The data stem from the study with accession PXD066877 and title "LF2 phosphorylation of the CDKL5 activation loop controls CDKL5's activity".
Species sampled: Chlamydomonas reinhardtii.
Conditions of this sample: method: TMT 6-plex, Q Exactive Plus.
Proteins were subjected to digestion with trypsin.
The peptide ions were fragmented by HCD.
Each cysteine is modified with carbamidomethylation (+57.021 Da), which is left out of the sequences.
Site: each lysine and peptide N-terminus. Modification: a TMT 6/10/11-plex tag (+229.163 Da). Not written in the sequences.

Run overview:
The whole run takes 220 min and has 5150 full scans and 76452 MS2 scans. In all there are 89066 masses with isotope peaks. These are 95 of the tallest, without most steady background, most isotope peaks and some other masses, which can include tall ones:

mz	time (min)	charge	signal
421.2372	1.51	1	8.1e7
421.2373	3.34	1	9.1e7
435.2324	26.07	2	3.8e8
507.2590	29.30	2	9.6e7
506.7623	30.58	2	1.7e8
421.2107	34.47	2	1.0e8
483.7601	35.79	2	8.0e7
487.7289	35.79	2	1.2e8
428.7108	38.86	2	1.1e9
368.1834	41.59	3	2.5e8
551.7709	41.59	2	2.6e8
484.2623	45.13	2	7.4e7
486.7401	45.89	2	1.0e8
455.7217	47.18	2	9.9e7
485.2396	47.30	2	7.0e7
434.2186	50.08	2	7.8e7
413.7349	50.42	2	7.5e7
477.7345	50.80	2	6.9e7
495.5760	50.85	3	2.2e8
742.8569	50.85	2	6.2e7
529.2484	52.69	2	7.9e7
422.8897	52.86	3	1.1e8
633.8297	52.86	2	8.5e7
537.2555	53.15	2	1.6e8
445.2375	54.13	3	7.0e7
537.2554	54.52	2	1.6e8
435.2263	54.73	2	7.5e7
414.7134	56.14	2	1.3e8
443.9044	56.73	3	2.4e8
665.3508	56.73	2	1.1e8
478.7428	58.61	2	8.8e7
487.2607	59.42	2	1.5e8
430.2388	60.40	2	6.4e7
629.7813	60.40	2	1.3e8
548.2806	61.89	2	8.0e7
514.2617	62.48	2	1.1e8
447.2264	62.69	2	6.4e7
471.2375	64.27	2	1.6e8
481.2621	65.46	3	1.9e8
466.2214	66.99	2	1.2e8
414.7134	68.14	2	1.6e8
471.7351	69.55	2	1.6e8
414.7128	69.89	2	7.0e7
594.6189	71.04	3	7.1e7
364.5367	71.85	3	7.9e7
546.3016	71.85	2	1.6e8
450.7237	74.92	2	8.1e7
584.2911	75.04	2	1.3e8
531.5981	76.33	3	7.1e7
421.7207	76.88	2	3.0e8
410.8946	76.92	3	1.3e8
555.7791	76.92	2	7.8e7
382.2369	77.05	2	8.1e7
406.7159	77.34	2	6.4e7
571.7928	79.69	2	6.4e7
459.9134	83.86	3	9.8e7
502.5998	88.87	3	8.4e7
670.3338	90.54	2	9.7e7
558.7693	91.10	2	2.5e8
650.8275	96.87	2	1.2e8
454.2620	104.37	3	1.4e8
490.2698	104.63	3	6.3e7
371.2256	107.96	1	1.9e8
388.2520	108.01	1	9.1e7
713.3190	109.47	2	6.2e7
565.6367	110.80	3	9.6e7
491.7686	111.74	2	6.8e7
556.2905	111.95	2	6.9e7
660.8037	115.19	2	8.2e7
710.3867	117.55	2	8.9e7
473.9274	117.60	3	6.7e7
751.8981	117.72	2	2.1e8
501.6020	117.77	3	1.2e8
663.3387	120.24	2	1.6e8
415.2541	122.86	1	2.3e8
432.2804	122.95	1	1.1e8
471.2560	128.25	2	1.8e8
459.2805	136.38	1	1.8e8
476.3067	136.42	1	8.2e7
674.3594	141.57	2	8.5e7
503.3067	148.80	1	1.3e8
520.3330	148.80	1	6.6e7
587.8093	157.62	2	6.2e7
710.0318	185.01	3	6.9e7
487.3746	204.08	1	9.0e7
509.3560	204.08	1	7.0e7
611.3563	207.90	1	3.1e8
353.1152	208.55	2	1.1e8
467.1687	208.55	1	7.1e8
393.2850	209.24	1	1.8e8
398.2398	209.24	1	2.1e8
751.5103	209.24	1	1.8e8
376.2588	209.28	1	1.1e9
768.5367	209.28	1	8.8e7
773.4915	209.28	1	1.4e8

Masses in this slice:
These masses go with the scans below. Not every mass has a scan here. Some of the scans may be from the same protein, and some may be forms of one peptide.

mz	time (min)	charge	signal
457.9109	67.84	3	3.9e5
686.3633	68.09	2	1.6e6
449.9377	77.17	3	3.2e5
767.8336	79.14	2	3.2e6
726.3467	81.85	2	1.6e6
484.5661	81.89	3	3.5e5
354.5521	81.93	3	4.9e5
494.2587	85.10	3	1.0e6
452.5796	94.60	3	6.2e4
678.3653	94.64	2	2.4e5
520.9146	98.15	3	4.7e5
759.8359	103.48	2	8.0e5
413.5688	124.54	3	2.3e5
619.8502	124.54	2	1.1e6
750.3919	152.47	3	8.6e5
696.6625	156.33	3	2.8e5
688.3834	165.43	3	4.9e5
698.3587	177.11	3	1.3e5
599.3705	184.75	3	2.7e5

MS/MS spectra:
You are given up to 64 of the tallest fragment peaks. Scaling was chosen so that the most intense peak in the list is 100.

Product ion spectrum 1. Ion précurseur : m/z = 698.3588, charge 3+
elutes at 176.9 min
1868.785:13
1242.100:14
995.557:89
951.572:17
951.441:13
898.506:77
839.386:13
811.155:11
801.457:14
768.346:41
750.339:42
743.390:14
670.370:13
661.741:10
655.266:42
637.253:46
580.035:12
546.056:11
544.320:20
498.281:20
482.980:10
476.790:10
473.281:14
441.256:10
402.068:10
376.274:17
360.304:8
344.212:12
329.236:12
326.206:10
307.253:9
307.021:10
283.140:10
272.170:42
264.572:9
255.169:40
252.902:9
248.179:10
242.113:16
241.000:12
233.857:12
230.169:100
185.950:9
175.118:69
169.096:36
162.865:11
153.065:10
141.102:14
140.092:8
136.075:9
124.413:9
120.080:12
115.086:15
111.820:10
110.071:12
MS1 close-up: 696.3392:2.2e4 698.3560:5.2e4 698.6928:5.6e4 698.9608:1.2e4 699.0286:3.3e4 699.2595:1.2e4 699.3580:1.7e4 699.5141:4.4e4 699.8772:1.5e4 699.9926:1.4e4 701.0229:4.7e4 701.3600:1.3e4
Ion assignments:
mz,ion
141.102,int. AP-CO
169.096,int. AP
175.118,y1
230.169,tag ion
242.113,int. PGS
344.212,b1
473.281,y4
498.281,y10^2+
544.320,y5
637.253,b4-H2O
655.266,b4
670.370,b5-H3PO4
750.339,b5-H2O
768.346,b5
801.457,y8
839.386,b6
898.506,y9
995.557,y10
Potential peptides:
#1 NS[+79.9663]GSLASTAPPGSLAGIQR [99%]
Source protein: PPM-type phosphatase domain-containing protein (CHLRE_08g358616v5, A0A2K3DGC8)

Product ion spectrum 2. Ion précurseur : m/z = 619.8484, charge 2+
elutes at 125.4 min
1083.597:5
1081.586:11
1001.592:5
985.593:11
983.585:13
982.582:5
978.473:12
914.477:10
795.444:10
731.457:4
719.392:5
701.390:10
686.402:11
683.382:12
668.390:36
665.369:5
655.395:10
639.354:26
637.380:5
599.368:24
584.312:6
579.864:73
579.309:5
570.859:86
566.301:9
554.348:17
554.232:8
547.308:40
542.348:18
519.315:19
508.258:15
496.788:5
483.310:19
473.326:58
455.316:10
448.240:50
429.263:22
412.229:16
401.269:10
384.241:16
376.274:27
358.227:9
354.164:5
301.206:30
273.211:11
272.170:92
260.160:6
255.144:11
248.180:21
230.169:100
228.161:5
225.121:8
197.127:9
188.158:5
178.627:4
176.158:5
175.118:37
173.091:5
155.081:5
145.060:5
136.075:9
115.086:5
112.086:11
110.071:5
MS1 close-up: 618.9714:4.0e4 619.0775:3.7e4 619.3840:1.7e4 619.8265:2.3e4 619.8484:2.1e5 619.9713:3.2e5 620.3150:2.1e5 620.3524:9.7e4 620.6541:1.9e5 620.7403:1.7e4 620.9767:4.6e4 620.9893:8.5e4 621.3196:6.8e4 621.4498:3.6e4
Ion assignments:
mz,ion
230.169,tag ion
273.211,a1
301.206,b1
358.227,b2
376.274,y1
401.269,a3
429.263,b3
455.316,y2-H2O
473.326,y2
542.348,b4
570.859,parent-H3PO4^2+
599.368,b5
668.390,b6-H3PO4
Potential peptides:
#1 AGALGS[+79.9663]PK [99%]
Source protein: PPM-type phosphatase domain-containing protein (CHLRE_08g358616v5, A0A2K3DGC8)

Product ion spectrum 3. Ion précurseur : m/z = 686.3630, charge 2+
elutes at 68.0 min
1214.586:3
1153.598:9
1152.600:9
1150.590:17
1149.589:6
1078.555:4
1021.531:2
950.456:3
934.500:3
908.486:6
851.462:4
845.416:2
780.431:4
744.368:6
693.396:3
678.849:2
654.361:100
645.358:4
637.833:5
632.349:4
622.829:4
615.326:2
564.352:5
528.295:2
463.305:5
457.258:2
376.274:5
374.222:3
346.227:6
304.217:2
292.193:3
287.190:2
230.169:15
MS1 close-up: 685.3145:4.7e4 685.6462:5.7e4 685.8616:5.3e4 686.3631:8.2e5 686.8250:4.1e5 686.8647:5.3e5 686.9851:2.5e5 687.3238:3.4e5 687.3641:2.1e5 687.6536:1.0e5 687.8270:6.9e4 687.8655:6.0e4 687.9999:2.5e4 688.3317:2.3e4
Ion assignments:
mz,ion
230.169,tag ion
287.190,b1
346.227,a2
374.222,b2
376.274,y1
457.258,b3-CH4SO
463.305,y2
528.295,b4-CH4SO
564.352,y3
615.326,b5-CH4SO
654.361,parent-CH4SO^2+
693.396,y4
744.368,b6-CH4SO
780.431,y5
845.416,b7-CH4SO
851.462,y6
934.500,y7-CH4SO
1021.531,y8-CH4SO
Potential peptides:
#1 GSM[+15.9949]ASETSK [90%]
Source protein: Fungal lipase-type domain-containing protein (CHLRE_09g390615v5, A0A2K3DE56)

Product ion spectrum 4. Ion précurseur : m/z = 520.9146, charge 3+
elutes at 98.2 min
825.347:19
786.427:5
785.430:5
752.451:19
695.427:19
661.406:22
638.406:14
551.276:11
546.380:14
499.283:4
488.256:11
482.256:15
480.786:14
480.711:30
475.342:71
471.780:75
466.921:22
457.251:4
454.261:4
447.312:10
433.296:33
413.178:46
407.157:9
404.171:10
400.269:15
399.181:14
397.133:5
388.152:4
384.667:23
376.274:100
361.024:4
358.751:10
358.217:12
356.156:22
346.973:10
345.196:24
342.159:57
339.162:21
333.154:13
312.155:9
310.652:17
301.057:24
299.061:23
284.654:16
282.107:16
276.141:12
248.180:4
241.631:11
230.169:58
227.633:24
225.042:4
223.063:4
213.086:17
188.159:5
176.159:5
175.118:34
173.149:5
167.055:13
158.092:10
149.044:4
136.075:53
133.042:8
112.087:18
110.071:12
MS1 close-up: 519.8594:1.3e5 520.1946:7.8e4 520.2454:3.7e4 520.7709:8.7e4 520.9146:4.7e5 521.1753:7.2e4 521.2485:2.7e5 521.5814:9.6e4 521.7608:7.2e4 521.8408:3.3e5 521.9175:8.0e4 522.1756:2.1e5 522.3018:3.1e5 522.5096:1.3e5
Ion assignments:
mz,ion
110.071,immonium H
133.042,immonium C(cam)
136.075,immonium Y
230.169,tag ion
241.631,b2^2+
276.141,b3-H3PO4^2+
345.196,b1
356.156,b4-H3PO4^2+
376.274,y1
384.667,b5-H3PO4^2+
413.178,b6-H3PO4^2+
454.261,a2
475.342,y2
482.256,b2
488.256,parent-H3PO4^3+
551.276,b3-H3PO4
638.406,y3
695.427,y4
752.451,y5
825.347,b6-H3PO4
Potential peptides:
#1 DHS[+79.9663]CGGYVK [99%]
Source protein: Fungal lipase-type domain-containing protein (CHLRE_09g390615v5, A0A2K3DE56)

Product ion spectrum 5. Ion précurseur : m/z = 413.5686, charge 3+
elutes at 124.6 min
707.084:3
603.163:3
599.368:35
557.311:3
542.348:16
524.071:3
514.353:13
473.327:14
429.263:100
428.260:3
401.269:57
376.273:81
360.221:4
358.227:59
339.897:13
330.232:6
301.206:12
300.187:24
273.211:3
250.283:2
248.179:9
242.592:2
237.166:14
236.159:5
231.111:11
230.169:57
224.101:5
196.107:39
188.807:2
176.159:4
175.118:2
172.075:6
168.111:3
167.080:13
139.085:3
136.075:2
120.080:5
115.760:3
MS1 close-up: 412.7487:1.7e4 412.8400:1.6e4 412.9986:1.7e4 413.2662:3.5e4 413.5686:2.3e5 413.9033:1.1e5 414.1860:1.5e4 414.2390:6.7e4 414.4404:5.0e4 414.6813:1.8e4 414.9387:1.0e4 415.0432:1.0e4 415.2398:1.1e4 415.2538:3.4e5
Same neutral mass as scan 2, at another charge. Shared peaks include scan 2's b1, b2, b3, b4, b5, y1 and y2.
Ion assignments:
mz,ion
230.169,tag ion
237.166,y2^2+
273.211,a1
300.187,y4-H3PO4^2+
301.206,b1
330.232,a2
358.227,b2
376.273,y1
401.269,a3
429.263,b3
473.327,y2
514.353,a4
542.348,b4
599.368,b5
Potential peptides:
#1 AGALGS[+79.9663]PK [99%]
Source protein: PPM-type phosphatase domain-containing protein (CHLRE_08g358616v5, A0A2K3DGC8)

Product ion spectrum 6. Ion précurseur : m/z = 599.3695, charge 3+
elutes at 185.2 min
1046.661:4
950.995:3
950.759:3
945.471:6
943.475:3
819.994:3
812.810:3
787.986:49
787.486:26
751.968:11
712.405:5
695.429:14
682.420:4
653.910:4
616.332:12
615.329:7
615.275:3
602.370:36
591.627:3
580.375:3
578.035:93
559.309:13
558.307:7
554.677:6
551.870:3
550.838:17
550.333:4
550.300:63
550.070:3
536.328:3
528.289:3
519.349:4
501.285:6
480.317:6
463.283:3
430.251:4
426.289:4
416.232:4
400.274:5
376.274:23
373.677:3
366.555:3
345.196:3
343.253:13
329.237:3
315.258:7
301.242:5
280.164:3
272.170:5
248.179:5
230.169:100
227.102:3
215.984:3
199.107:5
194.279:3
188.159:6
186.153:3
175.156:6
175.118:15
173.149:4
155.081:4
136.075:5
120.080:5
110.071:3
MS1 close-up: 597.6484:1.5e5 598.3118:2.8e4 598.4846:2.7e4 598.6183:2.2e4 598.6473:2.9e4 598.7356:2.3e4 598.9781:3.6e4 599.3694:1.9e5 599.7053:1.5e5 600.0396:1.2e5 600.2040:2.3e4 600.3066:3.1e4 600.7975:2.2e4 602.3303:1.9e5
Ion assignments:
mz,ion
120.080,immonium F
230.169,tag ion
315.258,a1
343.253,b1
376.274,y1
426.289,b2-CH4SO
480.317,y4^2+
578.035,parent-CH4SO^3+
580.375,y6^2+
602.370,y3
653.910,y7^2+
1046.661,y5
Potential peptides:
#1 LM[+15.9949]FLSKPEK [90%]
Source protein: Fungal lipase-type domain-containing protein (CHLRE_09g390615v5, A0A2K3DE56)

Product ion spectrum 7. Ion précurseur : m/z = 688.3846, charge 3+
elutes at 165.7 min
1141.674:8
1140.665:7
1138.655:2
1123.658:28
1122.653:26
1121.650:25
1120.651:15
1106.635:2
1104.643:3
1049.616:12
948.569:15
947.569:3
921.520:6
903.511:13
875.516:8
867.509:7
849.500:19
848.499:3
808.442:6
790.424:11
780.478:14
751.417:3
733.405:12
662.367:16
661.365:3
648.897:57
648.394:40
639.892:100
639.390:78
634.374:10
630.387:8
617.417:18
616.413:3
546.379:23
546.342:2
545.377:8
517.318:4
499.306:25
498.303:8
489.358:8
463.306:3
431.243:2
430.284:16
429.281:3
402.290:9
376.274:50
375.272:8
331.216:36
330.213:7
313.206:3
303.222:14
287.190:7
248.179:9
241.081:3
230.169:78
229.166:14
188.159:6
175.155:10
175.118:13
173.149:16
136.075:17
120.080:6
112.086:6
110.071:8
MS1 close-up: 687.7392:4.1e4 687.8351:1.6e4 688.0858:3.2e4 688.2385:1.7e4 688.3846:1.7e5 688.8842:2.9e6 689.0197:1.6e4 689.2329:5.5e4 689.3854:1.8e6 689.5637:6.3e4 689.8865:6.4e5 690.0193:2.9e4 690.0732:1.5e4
Ion assignments:
mz,ion
112.086,immonium R-NH3
230.169,tag ion
376.274,y1
489.358,y2
639.892,y7^2+
733.405,y4-H2O
751.417,y4
790.424,y5-H2O
808.442,y5
903.511,y6-H2O
921.520,y6
Potential peptides:
#1 MS[+79.9663]RTKIGDM[+15.9949]IK [50%]
#2 MSRT[+79.9663]KIGDM[+15.9949]IK [30%]
#3 anything else [20%]
Positional isomers that this scan does not fully resolve.
Source protein: RNA-binding S4 domain-containing protein (CHLRE_12g502950v5, A0A2K3D354), if the peptide is right

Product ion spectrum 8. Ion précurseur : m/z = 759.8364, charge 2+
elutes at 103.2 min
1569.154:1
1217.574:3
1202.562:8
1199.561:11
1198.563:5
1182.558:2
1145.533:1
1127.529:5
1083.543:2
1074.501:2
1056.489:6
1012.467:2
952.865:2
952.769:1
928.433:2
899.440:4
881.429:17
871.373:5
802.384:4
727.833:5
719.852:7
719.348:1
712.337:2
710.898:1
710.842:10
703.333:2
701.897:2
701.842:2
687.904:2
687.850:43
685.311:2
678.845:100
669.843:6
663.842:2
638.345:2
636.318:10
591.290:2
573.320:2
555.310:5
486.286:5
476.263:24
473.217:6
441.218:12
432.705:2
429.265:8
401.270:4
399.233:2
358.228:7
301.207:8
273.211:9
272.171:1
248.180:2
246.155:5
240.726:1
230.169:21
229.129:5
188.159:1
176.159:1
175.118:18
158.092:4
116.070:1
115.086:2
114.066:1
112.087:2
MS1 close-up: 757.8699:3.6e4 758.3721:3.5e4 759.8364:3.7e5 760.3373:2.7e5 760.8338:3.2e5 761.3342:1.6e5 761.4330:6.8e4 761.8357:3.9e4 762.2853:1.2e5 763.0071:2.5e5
Ion assignments:
mz,ion
112.087,immonium R-NH3
158.092,y1-NH3
175.118,y1
229.129,y2-NH3
230.169,tag ion
246.155,y2
273.211,a1
301.207,b1
358.228,b2
401.270,a3
429.265,b3
476.263,y4
486.286,b4
555.310,b5-H3PO4
591.290,y5
710.842,parent-H3PO4^2+
719.348,y6
727.833,parent-CH4SO^2+
802.384,y7-CH4SO
Potential peptides:
#1 AGAGS[+79.9663]M[+15.9949]QDMVAR [99%]
Source protein: S-acyltransferase (CHLRE_10g429600v5, A0A2K3D9R9)

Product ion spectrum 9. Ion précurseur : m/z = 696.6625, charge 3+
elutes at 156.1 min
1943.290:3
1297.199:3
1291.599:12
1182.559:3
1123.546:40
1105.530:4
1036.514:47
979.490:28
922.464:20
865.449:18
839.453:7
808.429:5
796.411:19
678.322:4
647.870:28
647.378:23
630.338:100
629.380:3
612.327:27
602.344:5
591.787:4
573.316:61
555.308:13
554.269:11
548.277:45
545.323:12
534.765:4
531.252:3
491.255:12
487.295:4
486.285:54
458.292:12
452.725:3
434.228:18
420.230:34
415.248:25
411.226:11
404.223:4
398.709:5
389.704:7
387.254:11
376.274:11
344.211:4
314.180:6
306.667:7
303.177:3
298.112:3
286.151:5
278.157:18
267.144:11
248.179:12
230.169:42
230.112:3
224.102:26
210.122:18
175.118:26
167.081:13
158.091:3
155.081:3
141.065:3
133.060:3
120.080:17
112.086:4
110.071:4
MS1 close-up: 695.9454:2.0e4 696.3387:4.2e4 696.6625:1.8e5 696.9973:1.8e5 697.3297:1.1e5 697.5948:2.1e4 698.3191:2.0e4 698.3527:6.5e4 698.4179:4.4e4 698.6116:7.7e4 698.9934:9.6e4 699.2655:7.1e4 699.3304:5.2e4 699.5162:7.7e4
Ion assignments:
mz,ion
112.086,immonium R-NH3
120.080,immonium F
155.081,int. GP
158.091,y1-NH3
175.118,y1
230.112,int. TQ
230.169,tag ion
286.151,y2-NH3
303.177,y2
344.211,b2
387.254,a3
404.223,y3
415.248,b3
458.292,a4
486.285,b4
491.255,y4
531.252,y5-NH3
545.323,a5
548.277,y5
555.308,b5-H2O
573.316,b5
602.344,a6
612.327,b6-H2O
630.338,b6
678.322,y6-NH3
796.411,b8-H3PO4
808.429,y7
865.449,y8
922.464,y9
979.490,y10
1036.514,y11
1105.530,y12-H2O
1123.546,y12
1182.559,b14-H3PO4
Potential peptides:
#1 GGAASGPS[+79.9663]ASGGGGLFGSTQR [98%]
Source protein: PPM-type phosphatase domain-containing protein (CHLRE_08g358616v5, A0A2K3DGC8)

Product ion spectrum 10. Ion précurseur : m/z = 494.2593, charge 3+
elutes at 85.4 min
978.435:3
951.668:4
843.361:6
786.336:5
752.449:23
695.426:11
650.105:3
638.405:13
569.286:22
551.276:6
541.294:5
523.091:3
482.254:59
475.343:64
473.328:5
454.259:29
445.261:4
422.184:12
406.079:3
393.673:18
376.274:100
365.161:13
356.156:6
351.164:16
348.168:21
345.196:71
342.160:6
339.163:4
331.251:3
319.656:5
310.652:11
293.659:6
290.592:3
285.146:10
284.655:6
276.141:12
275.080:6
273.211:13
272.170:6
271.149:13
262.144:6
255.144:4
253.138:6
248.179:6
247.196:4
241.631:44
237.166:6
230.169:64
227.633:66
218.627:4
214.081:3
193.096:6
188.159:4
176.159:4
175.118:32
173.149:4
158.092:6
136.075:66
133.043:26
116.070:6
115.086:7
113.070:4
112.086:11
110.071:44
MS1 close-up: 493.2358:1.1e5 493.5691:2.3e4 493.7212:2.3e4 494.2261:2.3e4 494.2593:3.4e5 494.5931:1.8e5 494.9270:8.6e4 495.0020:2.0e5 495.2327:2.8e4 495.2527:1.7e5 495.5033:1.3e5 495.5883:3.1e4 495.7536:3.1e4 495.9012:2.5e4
Against scan 4, this peptide measures about 79.97 Da lighter. The peaks in common include that scan's b1, b2, b2^2+, y1, y2, y3, y4 and y5.
Ion assignments:
mz,ion
110.071,immonium H
133.043,immonium C(cam)
136.075,immonium Y
230.169,tag ion
241.631,b2^2+
275.080,int. CGG
276.141,b3-H2O^2+
285.146,b3^2+
345.196,b1
356.156,b4-H2O^2+
365.161,b4^2+
376.274,y1
393.673,b5^2+
422.184,b6^2+
454.259,a2
475.343,y2
482.254,b2
541.294,a3
551.276,b3-H2O
569.286,b3
638.405,y3
695.426,y4
752.449,y5
786.336,b5
843.361,b6
Potential peptides:
#1 DHSCGGYVK [99%]
Source protein: Fungal lipase-type domain-containing protein (CHLRE_09g390615v5, A0A2K3DE56)

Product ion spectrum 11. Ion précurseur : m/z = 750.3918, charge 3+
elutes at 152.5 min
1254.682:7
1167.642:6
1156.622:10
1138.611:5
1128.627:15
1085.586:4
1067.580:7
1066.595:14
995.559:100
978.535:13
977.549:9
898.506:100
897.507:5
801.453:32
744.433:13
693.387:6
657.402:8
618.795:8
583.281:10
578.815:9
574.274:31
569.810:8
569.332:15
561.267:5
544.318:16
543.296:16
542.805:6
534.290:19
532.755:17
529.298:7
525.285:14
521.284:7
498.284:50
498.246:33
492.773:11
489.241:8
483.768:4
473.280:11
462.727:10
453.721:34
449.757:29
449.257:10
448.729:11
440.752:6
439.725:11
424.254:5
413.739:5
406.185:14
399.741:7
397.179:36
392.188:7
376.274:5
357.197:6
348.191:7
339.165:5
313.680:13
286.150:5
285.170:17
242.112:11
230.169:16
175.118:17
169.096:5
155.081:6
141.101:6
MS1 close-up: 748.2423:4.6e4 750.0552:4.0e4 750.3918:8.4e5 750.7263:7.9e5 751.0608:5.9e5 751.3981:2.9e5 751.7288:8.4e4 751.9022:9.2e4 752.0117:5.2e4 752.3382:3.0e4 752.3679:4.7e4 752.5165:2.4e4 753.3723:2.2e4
Compared with scan 1, the neutral mass is about 156.10 Da heavier. Recurring here: that scan's y1, y4, y5, y8, y9, y10 and y10^2+.
Ion assignments:
mz,ion
141.101,int. AP-CO
155.081,int. PG
169.096,int. AP
175.118,y1
230.169,tag ion
242.112,int. PGS
285.170,b3-H3PO4^2+
286.150,y2-NH3
313.680,b4-H3PO4^2+
339.165,int. PPGS
357.197,b5-H3PO4^2+
397.179,b5-H2O^2+
406.185,b5^2+
413.739,b6-H3PO4^2+
440.752,y9-H2O^2+
449.257,b7-H3PO4^2+
449.757,y9^2+
453.721,b6-H2O^2+
462.727,b6^2+
473.280,y4
489.241,b7-H2O^2+
492.773,b8-H3PO4^2+
498.246,b7^2+
498.284,y10^2+
525.285,y11-NH3^2+
532.755,b8-H2O^2+
543.296,b9-H3PO4^2+
544.318,y5
569.332,b3-H3PO4
578.815,b10-H3PO4^2+
583.281,b9-H2O^2+
618.795,b10-H2O^2+
657.402,y6
744.433,y7
801.453,y8
897.507,b7-H3PO4
898.506,y9
977.549,y10-H2O
978.535,y10-NH3
995.559,y10
1066.595,y11
1085.586,b9-H3PO4
1156.622,b10-H3PO4
1167.642,y12
1254.682,y13
Potential peptides:
#1 RNS[+79.9663]GSLASTAPPGSLAGIQR [98%]
Source protein: PPM-type phosphatase domain-containing protein (CHLRE_08g358616v5, A0A2K3DGC8)

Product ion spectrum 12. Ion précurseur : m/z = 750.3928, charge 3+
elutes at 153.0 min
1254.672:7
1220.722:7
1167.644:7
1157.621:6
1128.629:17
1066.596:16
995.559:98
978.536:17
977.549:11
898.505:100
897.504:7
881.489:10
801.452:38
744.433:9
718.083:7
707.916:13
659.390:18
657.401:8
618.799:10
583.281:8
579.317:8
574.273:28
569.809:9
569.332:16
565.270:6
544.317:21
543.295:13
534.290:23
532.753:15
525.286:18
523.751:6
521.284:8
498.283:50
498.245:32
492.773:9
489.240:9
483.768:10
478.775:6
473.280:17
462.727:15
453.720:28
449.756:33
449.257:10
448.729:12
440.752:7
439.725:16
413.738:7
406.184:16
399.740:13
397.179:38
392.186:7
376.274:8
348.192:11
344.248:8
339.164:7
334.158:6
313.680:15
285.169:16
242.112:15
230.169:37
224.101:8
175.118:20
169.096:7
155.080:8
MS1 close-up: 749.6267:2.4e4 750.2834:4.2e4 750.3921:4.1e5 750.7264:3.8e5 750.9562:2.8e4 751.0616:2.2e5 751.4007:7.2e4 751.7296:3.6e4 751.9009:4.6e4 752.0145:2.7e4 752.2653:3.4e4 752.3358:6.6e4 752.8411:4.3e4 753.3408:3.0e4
The same precursor as scan 11. The peaks in common include that scan's y8, y9, y9^2+, y10, y10^2+, y11, y12 and y13.
Ion assignments:
mz,ion
155.080,int. PG
169.096,int. AP
175.118,y1
224.101,int. PGS-H2O
230.169,tag ion
242.112,int. PGS
285.169,b3-H3PO4^2+
313.680,b4-H3PO4^2+
334.158,b3^2+
339.164,int. PPGS
397.179,b5-H2O^2+
406.184,b5^2+
413.738,b6-H3PO4^2+
440.752,y9-H2O^2+
449.257,b7-H3PO4^2+
449.756,y9^2+
453.720,b6-H2O^2+
462.727,b6^2+
473.280,y4
489.240,b7-H2O^2+
492.773,b8-H3PO4^2+
498.245,b7^2+
498.283,y10^2+
525.286,y11-NH3^2+
532.753,b8-H2O^2+
543.295,b9-H3PO4^2+
544.317,y5
569.332,b3-H3PO4
583.281,b9-H2O^2+
618.799,b10-H2O^2+
657.401,y6
744.433,y7
801.452,y8
897.504,b7-H3PO4
898.505,y9
977.549,y10-H2O
978.536,y10-NH3
995.559,y10
1066.596,y11
1167.644,y12
1254.672,y13
Potential peptides:
#1 RNS[+79.9663]GSLASTAPPGSLAGIQR [99%]
Source protein: PPM-type phosphatase domain-containing protein (CHLRE_08g358616v5, A0A2K3DGC8)

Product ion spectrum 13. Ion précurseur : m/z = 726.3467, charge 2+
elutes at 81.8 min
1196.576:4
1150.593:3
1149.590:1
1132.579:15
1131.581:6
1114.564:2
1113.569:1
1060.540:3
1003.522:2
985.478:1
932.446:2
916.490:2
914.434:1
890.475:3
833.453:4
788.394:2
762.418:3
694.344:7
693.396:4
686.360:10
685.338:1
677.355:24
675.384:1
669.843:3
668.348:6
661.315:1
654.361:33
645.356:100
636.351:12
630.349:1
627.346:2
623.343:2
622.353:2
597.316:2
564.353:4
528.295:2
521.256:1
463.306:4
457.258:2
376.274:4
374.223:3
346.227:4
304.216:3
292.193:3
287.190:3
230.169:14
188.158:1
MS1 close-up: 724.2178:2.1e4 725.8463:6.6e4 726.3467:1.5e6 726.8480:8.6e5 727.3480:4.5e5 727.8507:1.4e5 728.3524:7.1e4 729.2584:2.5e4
Relative to scan 3, this peptide measures about 79.97 Da heavier. Recurring here: scan 3's b1, b2, y1, y2, y3 and y4.
Ion assignments:
mz,ion
230.169,tag ion
287.190,b1
346.227,a2
374.223,b2
376.274,y1
457.258,b3-CH4SO
463.306,y2
521.256,b3
528.295,b4-CH4SO
564.353,y3
661.315,b5-H3PO4
675.384,y4-H2O
677.355,parent-H3PO4^2+
693.396,y4
694.344,parent-CH4SO^2+
762.418,y5-H3PO4
833.453,y6-H3PO4
Potential peptides:
#1 GSM[+15.9949]AS[+79.9663]ETSK [99%]
Source protein: Fungal lipase-type domain-containing protein (CHLRE_09g390615v5, A0A2K3DE56)

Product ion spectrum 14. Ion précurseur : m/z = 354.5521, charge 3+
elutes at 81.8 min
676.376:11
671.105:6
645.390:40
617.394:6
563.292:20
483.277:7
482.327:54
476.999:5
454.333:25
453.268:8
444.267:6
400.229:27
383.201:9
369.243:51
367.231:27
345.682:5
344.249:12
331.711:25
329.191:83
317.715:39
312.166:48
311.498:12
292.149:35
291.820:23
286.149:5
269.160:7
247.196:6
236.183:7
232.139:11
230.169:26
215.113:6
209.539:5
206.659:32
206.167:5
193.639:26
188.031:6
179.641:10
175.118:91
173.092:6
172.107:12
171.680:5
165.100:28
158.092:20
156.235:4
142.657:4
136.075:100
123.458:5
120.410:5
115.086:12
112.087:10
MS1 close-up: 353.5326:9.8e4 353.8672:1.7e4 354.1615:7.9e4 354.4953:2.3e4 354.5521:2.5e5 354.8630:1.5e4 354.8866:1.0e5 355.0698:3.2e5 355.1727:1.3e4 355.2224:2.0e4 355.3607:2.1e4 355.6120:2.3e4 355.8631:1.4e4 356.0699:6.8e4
Ion assignments:
mz,ion
112.087,immonium R-NH3
136.075,immonium Y
158.092,y1-NH3
165.100,y3^2+
175.118,y1
193.639,b1^2+
215.113,y2-NH3
230.169,tag ion
232.139,y2
312.166,y3-NH3
329.191,y3
331.711,b3^2+
367.231,b4^2+
383.201,y4-NH3
400.229,y4
444.267,b6^2+
482.327,b2-NH3
563.292,y5
645.390,b3-NH3
676.376,y6
Potential peptides:
#1 RLYAPGR [99%]
Source protein: Fungal lipase-type domain-containing protein (CHLRE_09g390615v5, A0A2K3DE56)

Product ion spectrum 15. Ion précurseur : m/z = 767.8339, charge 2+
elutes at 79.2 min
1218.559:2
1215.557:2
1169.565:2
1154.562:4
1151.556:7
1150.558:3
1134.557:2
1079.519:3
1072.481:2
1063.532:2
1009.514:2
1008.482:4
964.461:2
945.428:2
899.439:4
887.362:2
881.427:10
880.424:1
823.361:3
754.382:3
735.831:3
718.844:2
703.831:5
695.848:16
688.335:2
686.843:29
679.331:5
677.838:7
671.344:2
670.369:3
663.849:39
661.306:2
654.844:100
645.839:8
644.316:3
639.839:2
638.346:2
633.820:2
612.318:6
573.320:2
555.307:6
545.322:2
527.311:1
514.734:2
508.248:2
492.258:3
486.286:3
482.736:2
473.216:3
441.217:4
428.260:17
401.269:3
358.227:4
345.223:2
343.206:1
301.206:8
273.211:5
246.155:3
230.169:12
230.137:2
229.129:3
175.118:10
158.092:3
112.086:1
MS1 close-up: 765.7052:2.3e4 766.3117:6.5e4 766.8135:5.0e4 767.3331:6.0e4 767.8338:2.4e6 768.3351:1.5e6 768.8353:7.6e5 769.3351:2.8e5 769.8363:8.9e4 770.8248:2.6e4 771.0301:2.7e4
Compared with scan 8, the neutral mass is about 15.99 Da heavier. Recurring here: scan 8's b1, b2, b4, y1 and y2. Shifted by that mass: scan 8's y4 to 492.258.
Ion assignments:
mz,ion
112.086,immonium R-NH3
158.092,y1-NH3
175.118,y1
229.129,y2-NH3
230.169,tag ion
246.155,y2
273.211,a1
301.206,b1
345.223,y3
358.227,b2
401.269,a3
428.260,y4-CH4SO
486.286,b4
492.258,y4
555.307,b5-H3PO4
671.344,y6-CH4SO
718.844,parent-H3PO4^2+
735.831,parent-CH4SO^2+
945.428,b8-H3PO4
Potential peptides:
#1 AGAGS[+79.9663]M[+15.9949]QDM[+15.9949]VAR [90%]
Source protein: S-acyltransferase (CHLRE_10g429600v5, A0A2K3D9R9)

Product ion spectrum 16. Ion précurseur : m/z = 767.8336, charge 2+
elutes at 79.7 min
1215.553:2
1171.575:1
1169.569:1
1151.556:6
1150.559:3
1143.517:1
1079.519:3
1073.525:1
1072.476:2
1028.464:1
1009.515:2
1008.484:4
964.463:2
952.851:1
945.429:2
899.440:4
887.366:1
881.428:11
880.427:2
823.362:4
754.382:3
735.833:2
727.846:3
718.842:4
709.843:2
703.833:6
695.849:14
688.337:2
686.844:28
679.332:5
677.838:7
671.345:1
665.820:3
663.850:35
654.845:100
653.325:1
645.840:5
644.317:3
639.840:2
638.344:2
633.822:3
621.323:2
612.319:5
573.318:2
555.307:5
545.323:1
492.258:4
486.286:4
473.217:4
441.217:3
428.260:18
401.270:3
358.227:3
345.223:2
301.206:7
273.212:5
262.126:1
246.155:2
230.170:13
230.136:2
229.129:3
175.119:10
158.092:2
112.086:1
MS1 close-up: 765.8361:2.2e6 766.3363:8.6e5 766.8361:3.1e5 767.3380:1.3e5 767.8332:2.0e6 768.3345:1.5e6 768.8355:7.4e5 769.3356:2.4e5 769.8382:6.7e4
Same precursor as scan 15. Shared peaks include that scan's b1, b2, b4, y1, y2, y3 and y4.
Ion assignments:
mz,ion
112.086,immonium R-NH3
158.092,y1-NH3
175.119,y1
229.129,y2-NH3
230.170,tag ion
246.155,y2
273.212,a1
301.206,b1
345.223,y3
358.227,b2
401.270,a3
428.260,y4-CH4SO
486.286,b4
492.258,y4
555.307,b5-H3PO4
671.345,y6-CH4SO
718.842,parent-H3PO4^2+
735.833,parent-CH4SO^2+
945.429,b8-H3PO4
Potential peptides:
#1 AGAGS[+79.9663]M[+15.9949]QDM[+15.9949]VAR [90%]
Source protein: S-acyltransferase (CHLRE_10g429600v5, A0A2K3D9R9)

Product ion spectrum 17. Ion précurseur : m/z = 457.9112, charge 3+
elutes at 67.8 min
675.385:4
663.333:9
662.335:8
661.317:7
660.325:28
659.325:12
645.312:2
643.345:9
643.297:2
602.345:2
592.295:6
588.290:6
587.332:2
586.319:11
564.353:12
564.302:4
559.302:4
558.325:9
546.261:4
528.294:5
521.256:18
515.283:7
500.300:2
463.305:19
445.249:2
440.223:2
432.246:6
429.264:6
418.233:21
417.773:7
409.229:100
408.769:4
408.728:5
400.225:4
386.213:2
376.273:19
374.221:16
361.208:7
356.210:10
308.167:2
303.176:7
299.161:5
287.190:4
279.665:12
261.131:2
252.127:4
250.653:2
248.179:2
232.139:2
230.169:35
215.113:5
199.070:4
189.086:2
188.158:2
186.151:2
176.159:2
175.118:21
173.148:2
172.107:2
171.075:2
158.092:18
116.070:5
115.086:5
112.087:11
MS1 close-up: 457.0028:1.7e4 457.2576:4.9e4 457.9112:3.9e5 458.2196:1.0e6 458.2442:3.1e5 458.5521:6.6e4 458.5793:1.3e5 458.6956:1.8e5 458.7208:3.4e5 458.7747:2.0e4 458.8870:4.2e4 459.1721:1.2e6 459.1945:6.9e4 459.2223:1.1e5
Same neutral mass as scan 3, in a different charge state and at about the same time. Recurring here: that scan's b1, b2, y1, y2 and y3.
Ion assignments:
mz,ion
230.169,tag ion
287.190,b1
356.210,b2-H2O
374.221,b2
376.273,y1
463.305,y2
521.256,b3
528.294,b4-CH4SO
564.302,a4
564.353,y3
592.295,b4
661.317,b5-H2O
675.385,y4-H2O
Potential peptides:
#1 GSM[+15.9949]ASETSK [99%]
Source protein: Fungal lipase-type domain-containing protein (CHLRE_09g390615v5, A0A2K3DE56)

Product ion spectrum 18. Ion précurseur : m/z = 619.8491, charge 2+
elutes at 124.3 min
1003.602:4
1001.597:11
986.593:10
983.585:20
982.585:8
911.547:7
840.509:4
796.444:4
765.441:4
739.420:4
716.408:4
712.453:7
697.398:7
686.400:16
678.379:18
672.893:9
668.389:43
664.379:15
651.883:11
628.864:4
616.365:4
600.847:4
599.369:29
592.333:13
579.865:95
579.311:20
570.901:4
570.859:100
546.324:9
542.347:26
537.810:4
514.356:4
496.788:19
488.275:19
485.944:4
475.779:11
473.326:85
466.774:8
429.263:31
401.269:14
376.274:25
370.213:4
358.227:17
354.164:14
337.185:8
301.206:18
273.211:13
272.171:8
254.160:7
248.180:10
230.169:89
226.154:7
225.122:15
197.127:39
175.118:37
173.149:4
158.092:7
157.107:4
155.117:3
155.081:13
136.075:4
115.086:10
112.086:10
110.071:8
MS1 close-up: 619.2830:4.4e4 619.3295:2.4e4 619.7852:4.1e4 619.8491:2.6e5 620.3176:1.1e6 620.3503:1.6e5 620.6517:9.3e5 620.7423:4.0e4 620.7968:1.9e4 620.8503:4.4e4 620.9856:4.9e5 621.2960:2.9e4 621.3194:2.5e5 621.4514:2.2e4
The same neutral mass as scan 5, in a different charge state and at about the same time. Recurring here: scan 5's b1, b2, b3, b4, b5, y1 and y2.
Ion assignments:
mz,ion
230.169,tag ion
273.211,a1
301.206,b1
358.227,b2
376.274,y1
401.269,a3
429.263,b3
473.326,y2
514.356,a4
542.347,b4
570.859,parent-H3PO4^2+
599.369,b5
668.389,b6-H3PO4
712.453,y5-H3PO4
765.441,b7-H3PO4
840.509,y7-H3PO4
Potential peptides:
#1 AGALGS[+79.9663]PK [99%]
Source protein: PPM-type phosphatase domain-containing protein (CHLRE_08g358616v5, A0A2K3DGC8)

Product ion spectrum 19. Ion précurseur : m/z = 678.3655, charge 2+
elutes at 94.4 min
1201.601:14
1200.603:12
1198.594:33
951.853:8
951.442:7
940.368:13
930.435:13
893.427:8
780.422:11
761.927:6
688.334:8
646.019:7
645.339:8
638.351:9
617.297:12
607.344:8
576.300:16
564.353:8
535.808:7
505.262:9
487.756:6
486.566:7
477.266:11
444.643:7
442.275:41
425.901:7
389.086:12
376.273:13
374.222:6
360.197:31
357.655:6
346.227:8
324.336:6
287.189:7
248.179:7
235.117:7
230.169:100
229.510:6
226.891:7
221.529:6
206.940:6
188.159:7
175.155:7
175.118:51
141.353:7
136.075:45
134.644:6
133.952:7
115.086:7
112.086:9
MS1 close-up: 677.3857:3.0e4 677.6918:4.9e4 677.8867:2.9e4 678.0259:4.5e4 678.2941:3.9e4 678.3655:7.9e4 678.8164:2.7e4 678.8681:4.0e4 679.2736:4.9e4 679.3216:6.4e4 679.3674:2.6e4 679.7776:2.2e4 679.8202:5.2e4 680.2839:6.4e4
Relative to scan 3, this peptide measures about 16.00 Da lighter. Shared peaks include that scan's b1, b2, y1, y3 and y5.
Ion assignments:
mz,ion
230.169,tag ion
287.189,b1
346.227,a2
374.222,b2
376.273,y1
477.266,a3
505.262,b3
564.353,y3
576.300,b4
780.422,y5
893.427,b7
Potential peptides:
#1 GSMASETSK [90%]
Source protein: Fungal lipase-type domain-containing protein (CHLRE_09g390615v5, A0A2K3DE56)

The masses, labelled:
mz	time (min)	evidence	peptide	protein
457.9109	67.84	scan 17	GSM[+15.9949]ASETSK	Fungal lipase-type domain-containing protein (A0A2K3DE56)
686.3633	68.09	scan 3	GSM[+15.9949]ASETSK	Fungal lipase-type domain-containing protein (A0A2K3DE56)
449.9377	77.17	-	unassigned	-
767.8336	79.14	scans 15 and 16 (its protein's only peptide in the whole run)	AGAGS[+79.9663]M[+15.9949]QDM[+15.9949]VAR	S-acyltransferase (A0A2K3D9R9) (rests on one peptide)
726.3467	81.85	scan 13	GSM[+15.9949]AS[+79.9663]ETSK	Fungal lipase-type domain-containing protein (A0A2K3DE56)
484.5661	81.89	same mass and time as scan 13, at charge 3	GSM[+15.9949]AS[+79.9663]ETSK	Fungal lipase-type domain-containing protein (A0A2K3DE56)
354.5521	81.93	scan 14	RLYAPGR	Fungal lipase-type domain-containing protein (A0A2K3DE56)
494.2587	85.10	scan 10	DHSCGGYVK	Fungal lipase-type domain-containing protein (A0A2K3DE56)
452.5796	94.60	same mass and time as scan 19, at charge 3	GSMASETSK	Fungal lipase-type domain-containing protein (A0A2K3DE56)
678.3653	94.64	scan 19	GSMASETSK	Fungal lipase-type domain-containing protein (A0A2K3DE56)
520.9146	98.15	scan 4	DHS[+79.9663]CGGYVK	Fungal lipase-type domain-containing protein (A0A2K3DE56)
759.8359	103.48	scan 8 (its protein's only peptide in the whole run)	AGAGS[+79.9663]M[+15.9949]QDMVAR	S-acyltransferase (A0A2K3D9R9) (rests on one peptide)
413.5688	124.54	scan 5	AGALGS[+79.9663]PK	PPM-type phosphatase domain-containing protein (A0A2K3DGC8)
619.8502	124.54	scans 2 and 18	AGALGS[+79.9663]PK	PPM-type phosphatase domain-containing protein (A0A2K3DGC8)
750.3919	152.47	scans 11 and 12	RNS[+79.9663]GSLASTAPPGSLAGIQR	PPM-type phosphatase domain-containing protein (A0A2K3DGC8)
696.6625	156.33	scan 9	GGAASGPS[+79.9663]ASGGGGLFGSTQR	PPM-type phosphatase domain-containing protein (A0A2K3DGC8)
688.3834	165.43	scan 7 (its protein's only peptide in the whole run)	MS[+79.9663]RTKIGDM[+15.9949]IK (only a guess)	RNA-binding S4 domain-containing protein (A0A2K3D354), if the peptide is right (rests on one peptide)
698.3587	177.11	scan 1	NS[+79.9663]GSLASTAPPGSLAGIQR	PPM-type phosphatase domain-containing protein (A0A2K3DGC8)
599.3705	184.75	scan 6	LM[+15.9949]FLSKPEK	Fungal lipase-type domain-containing protein (A0A2K3DE56)

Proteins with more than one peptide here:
- Scans 1, 2, 5, 9, 11, 12 and 18: 4 peptides of PPM-type phosphatase domain-containing protein (CHLRE_08g358616v5, A0A2K3DGC8). These scans cover residues 337-344, 362-381 and 397-417 of its 776 residues.
- Scans 3, 4, 6, 10, 13, 14, 17 and 19: 4 peptides of Fungal lipase-type domain-containing protein (CHLRE_09g390615v5, A0A2K3DE56). These scans cover residues 419-434, 444-452 and 462-470 of its 483 residues.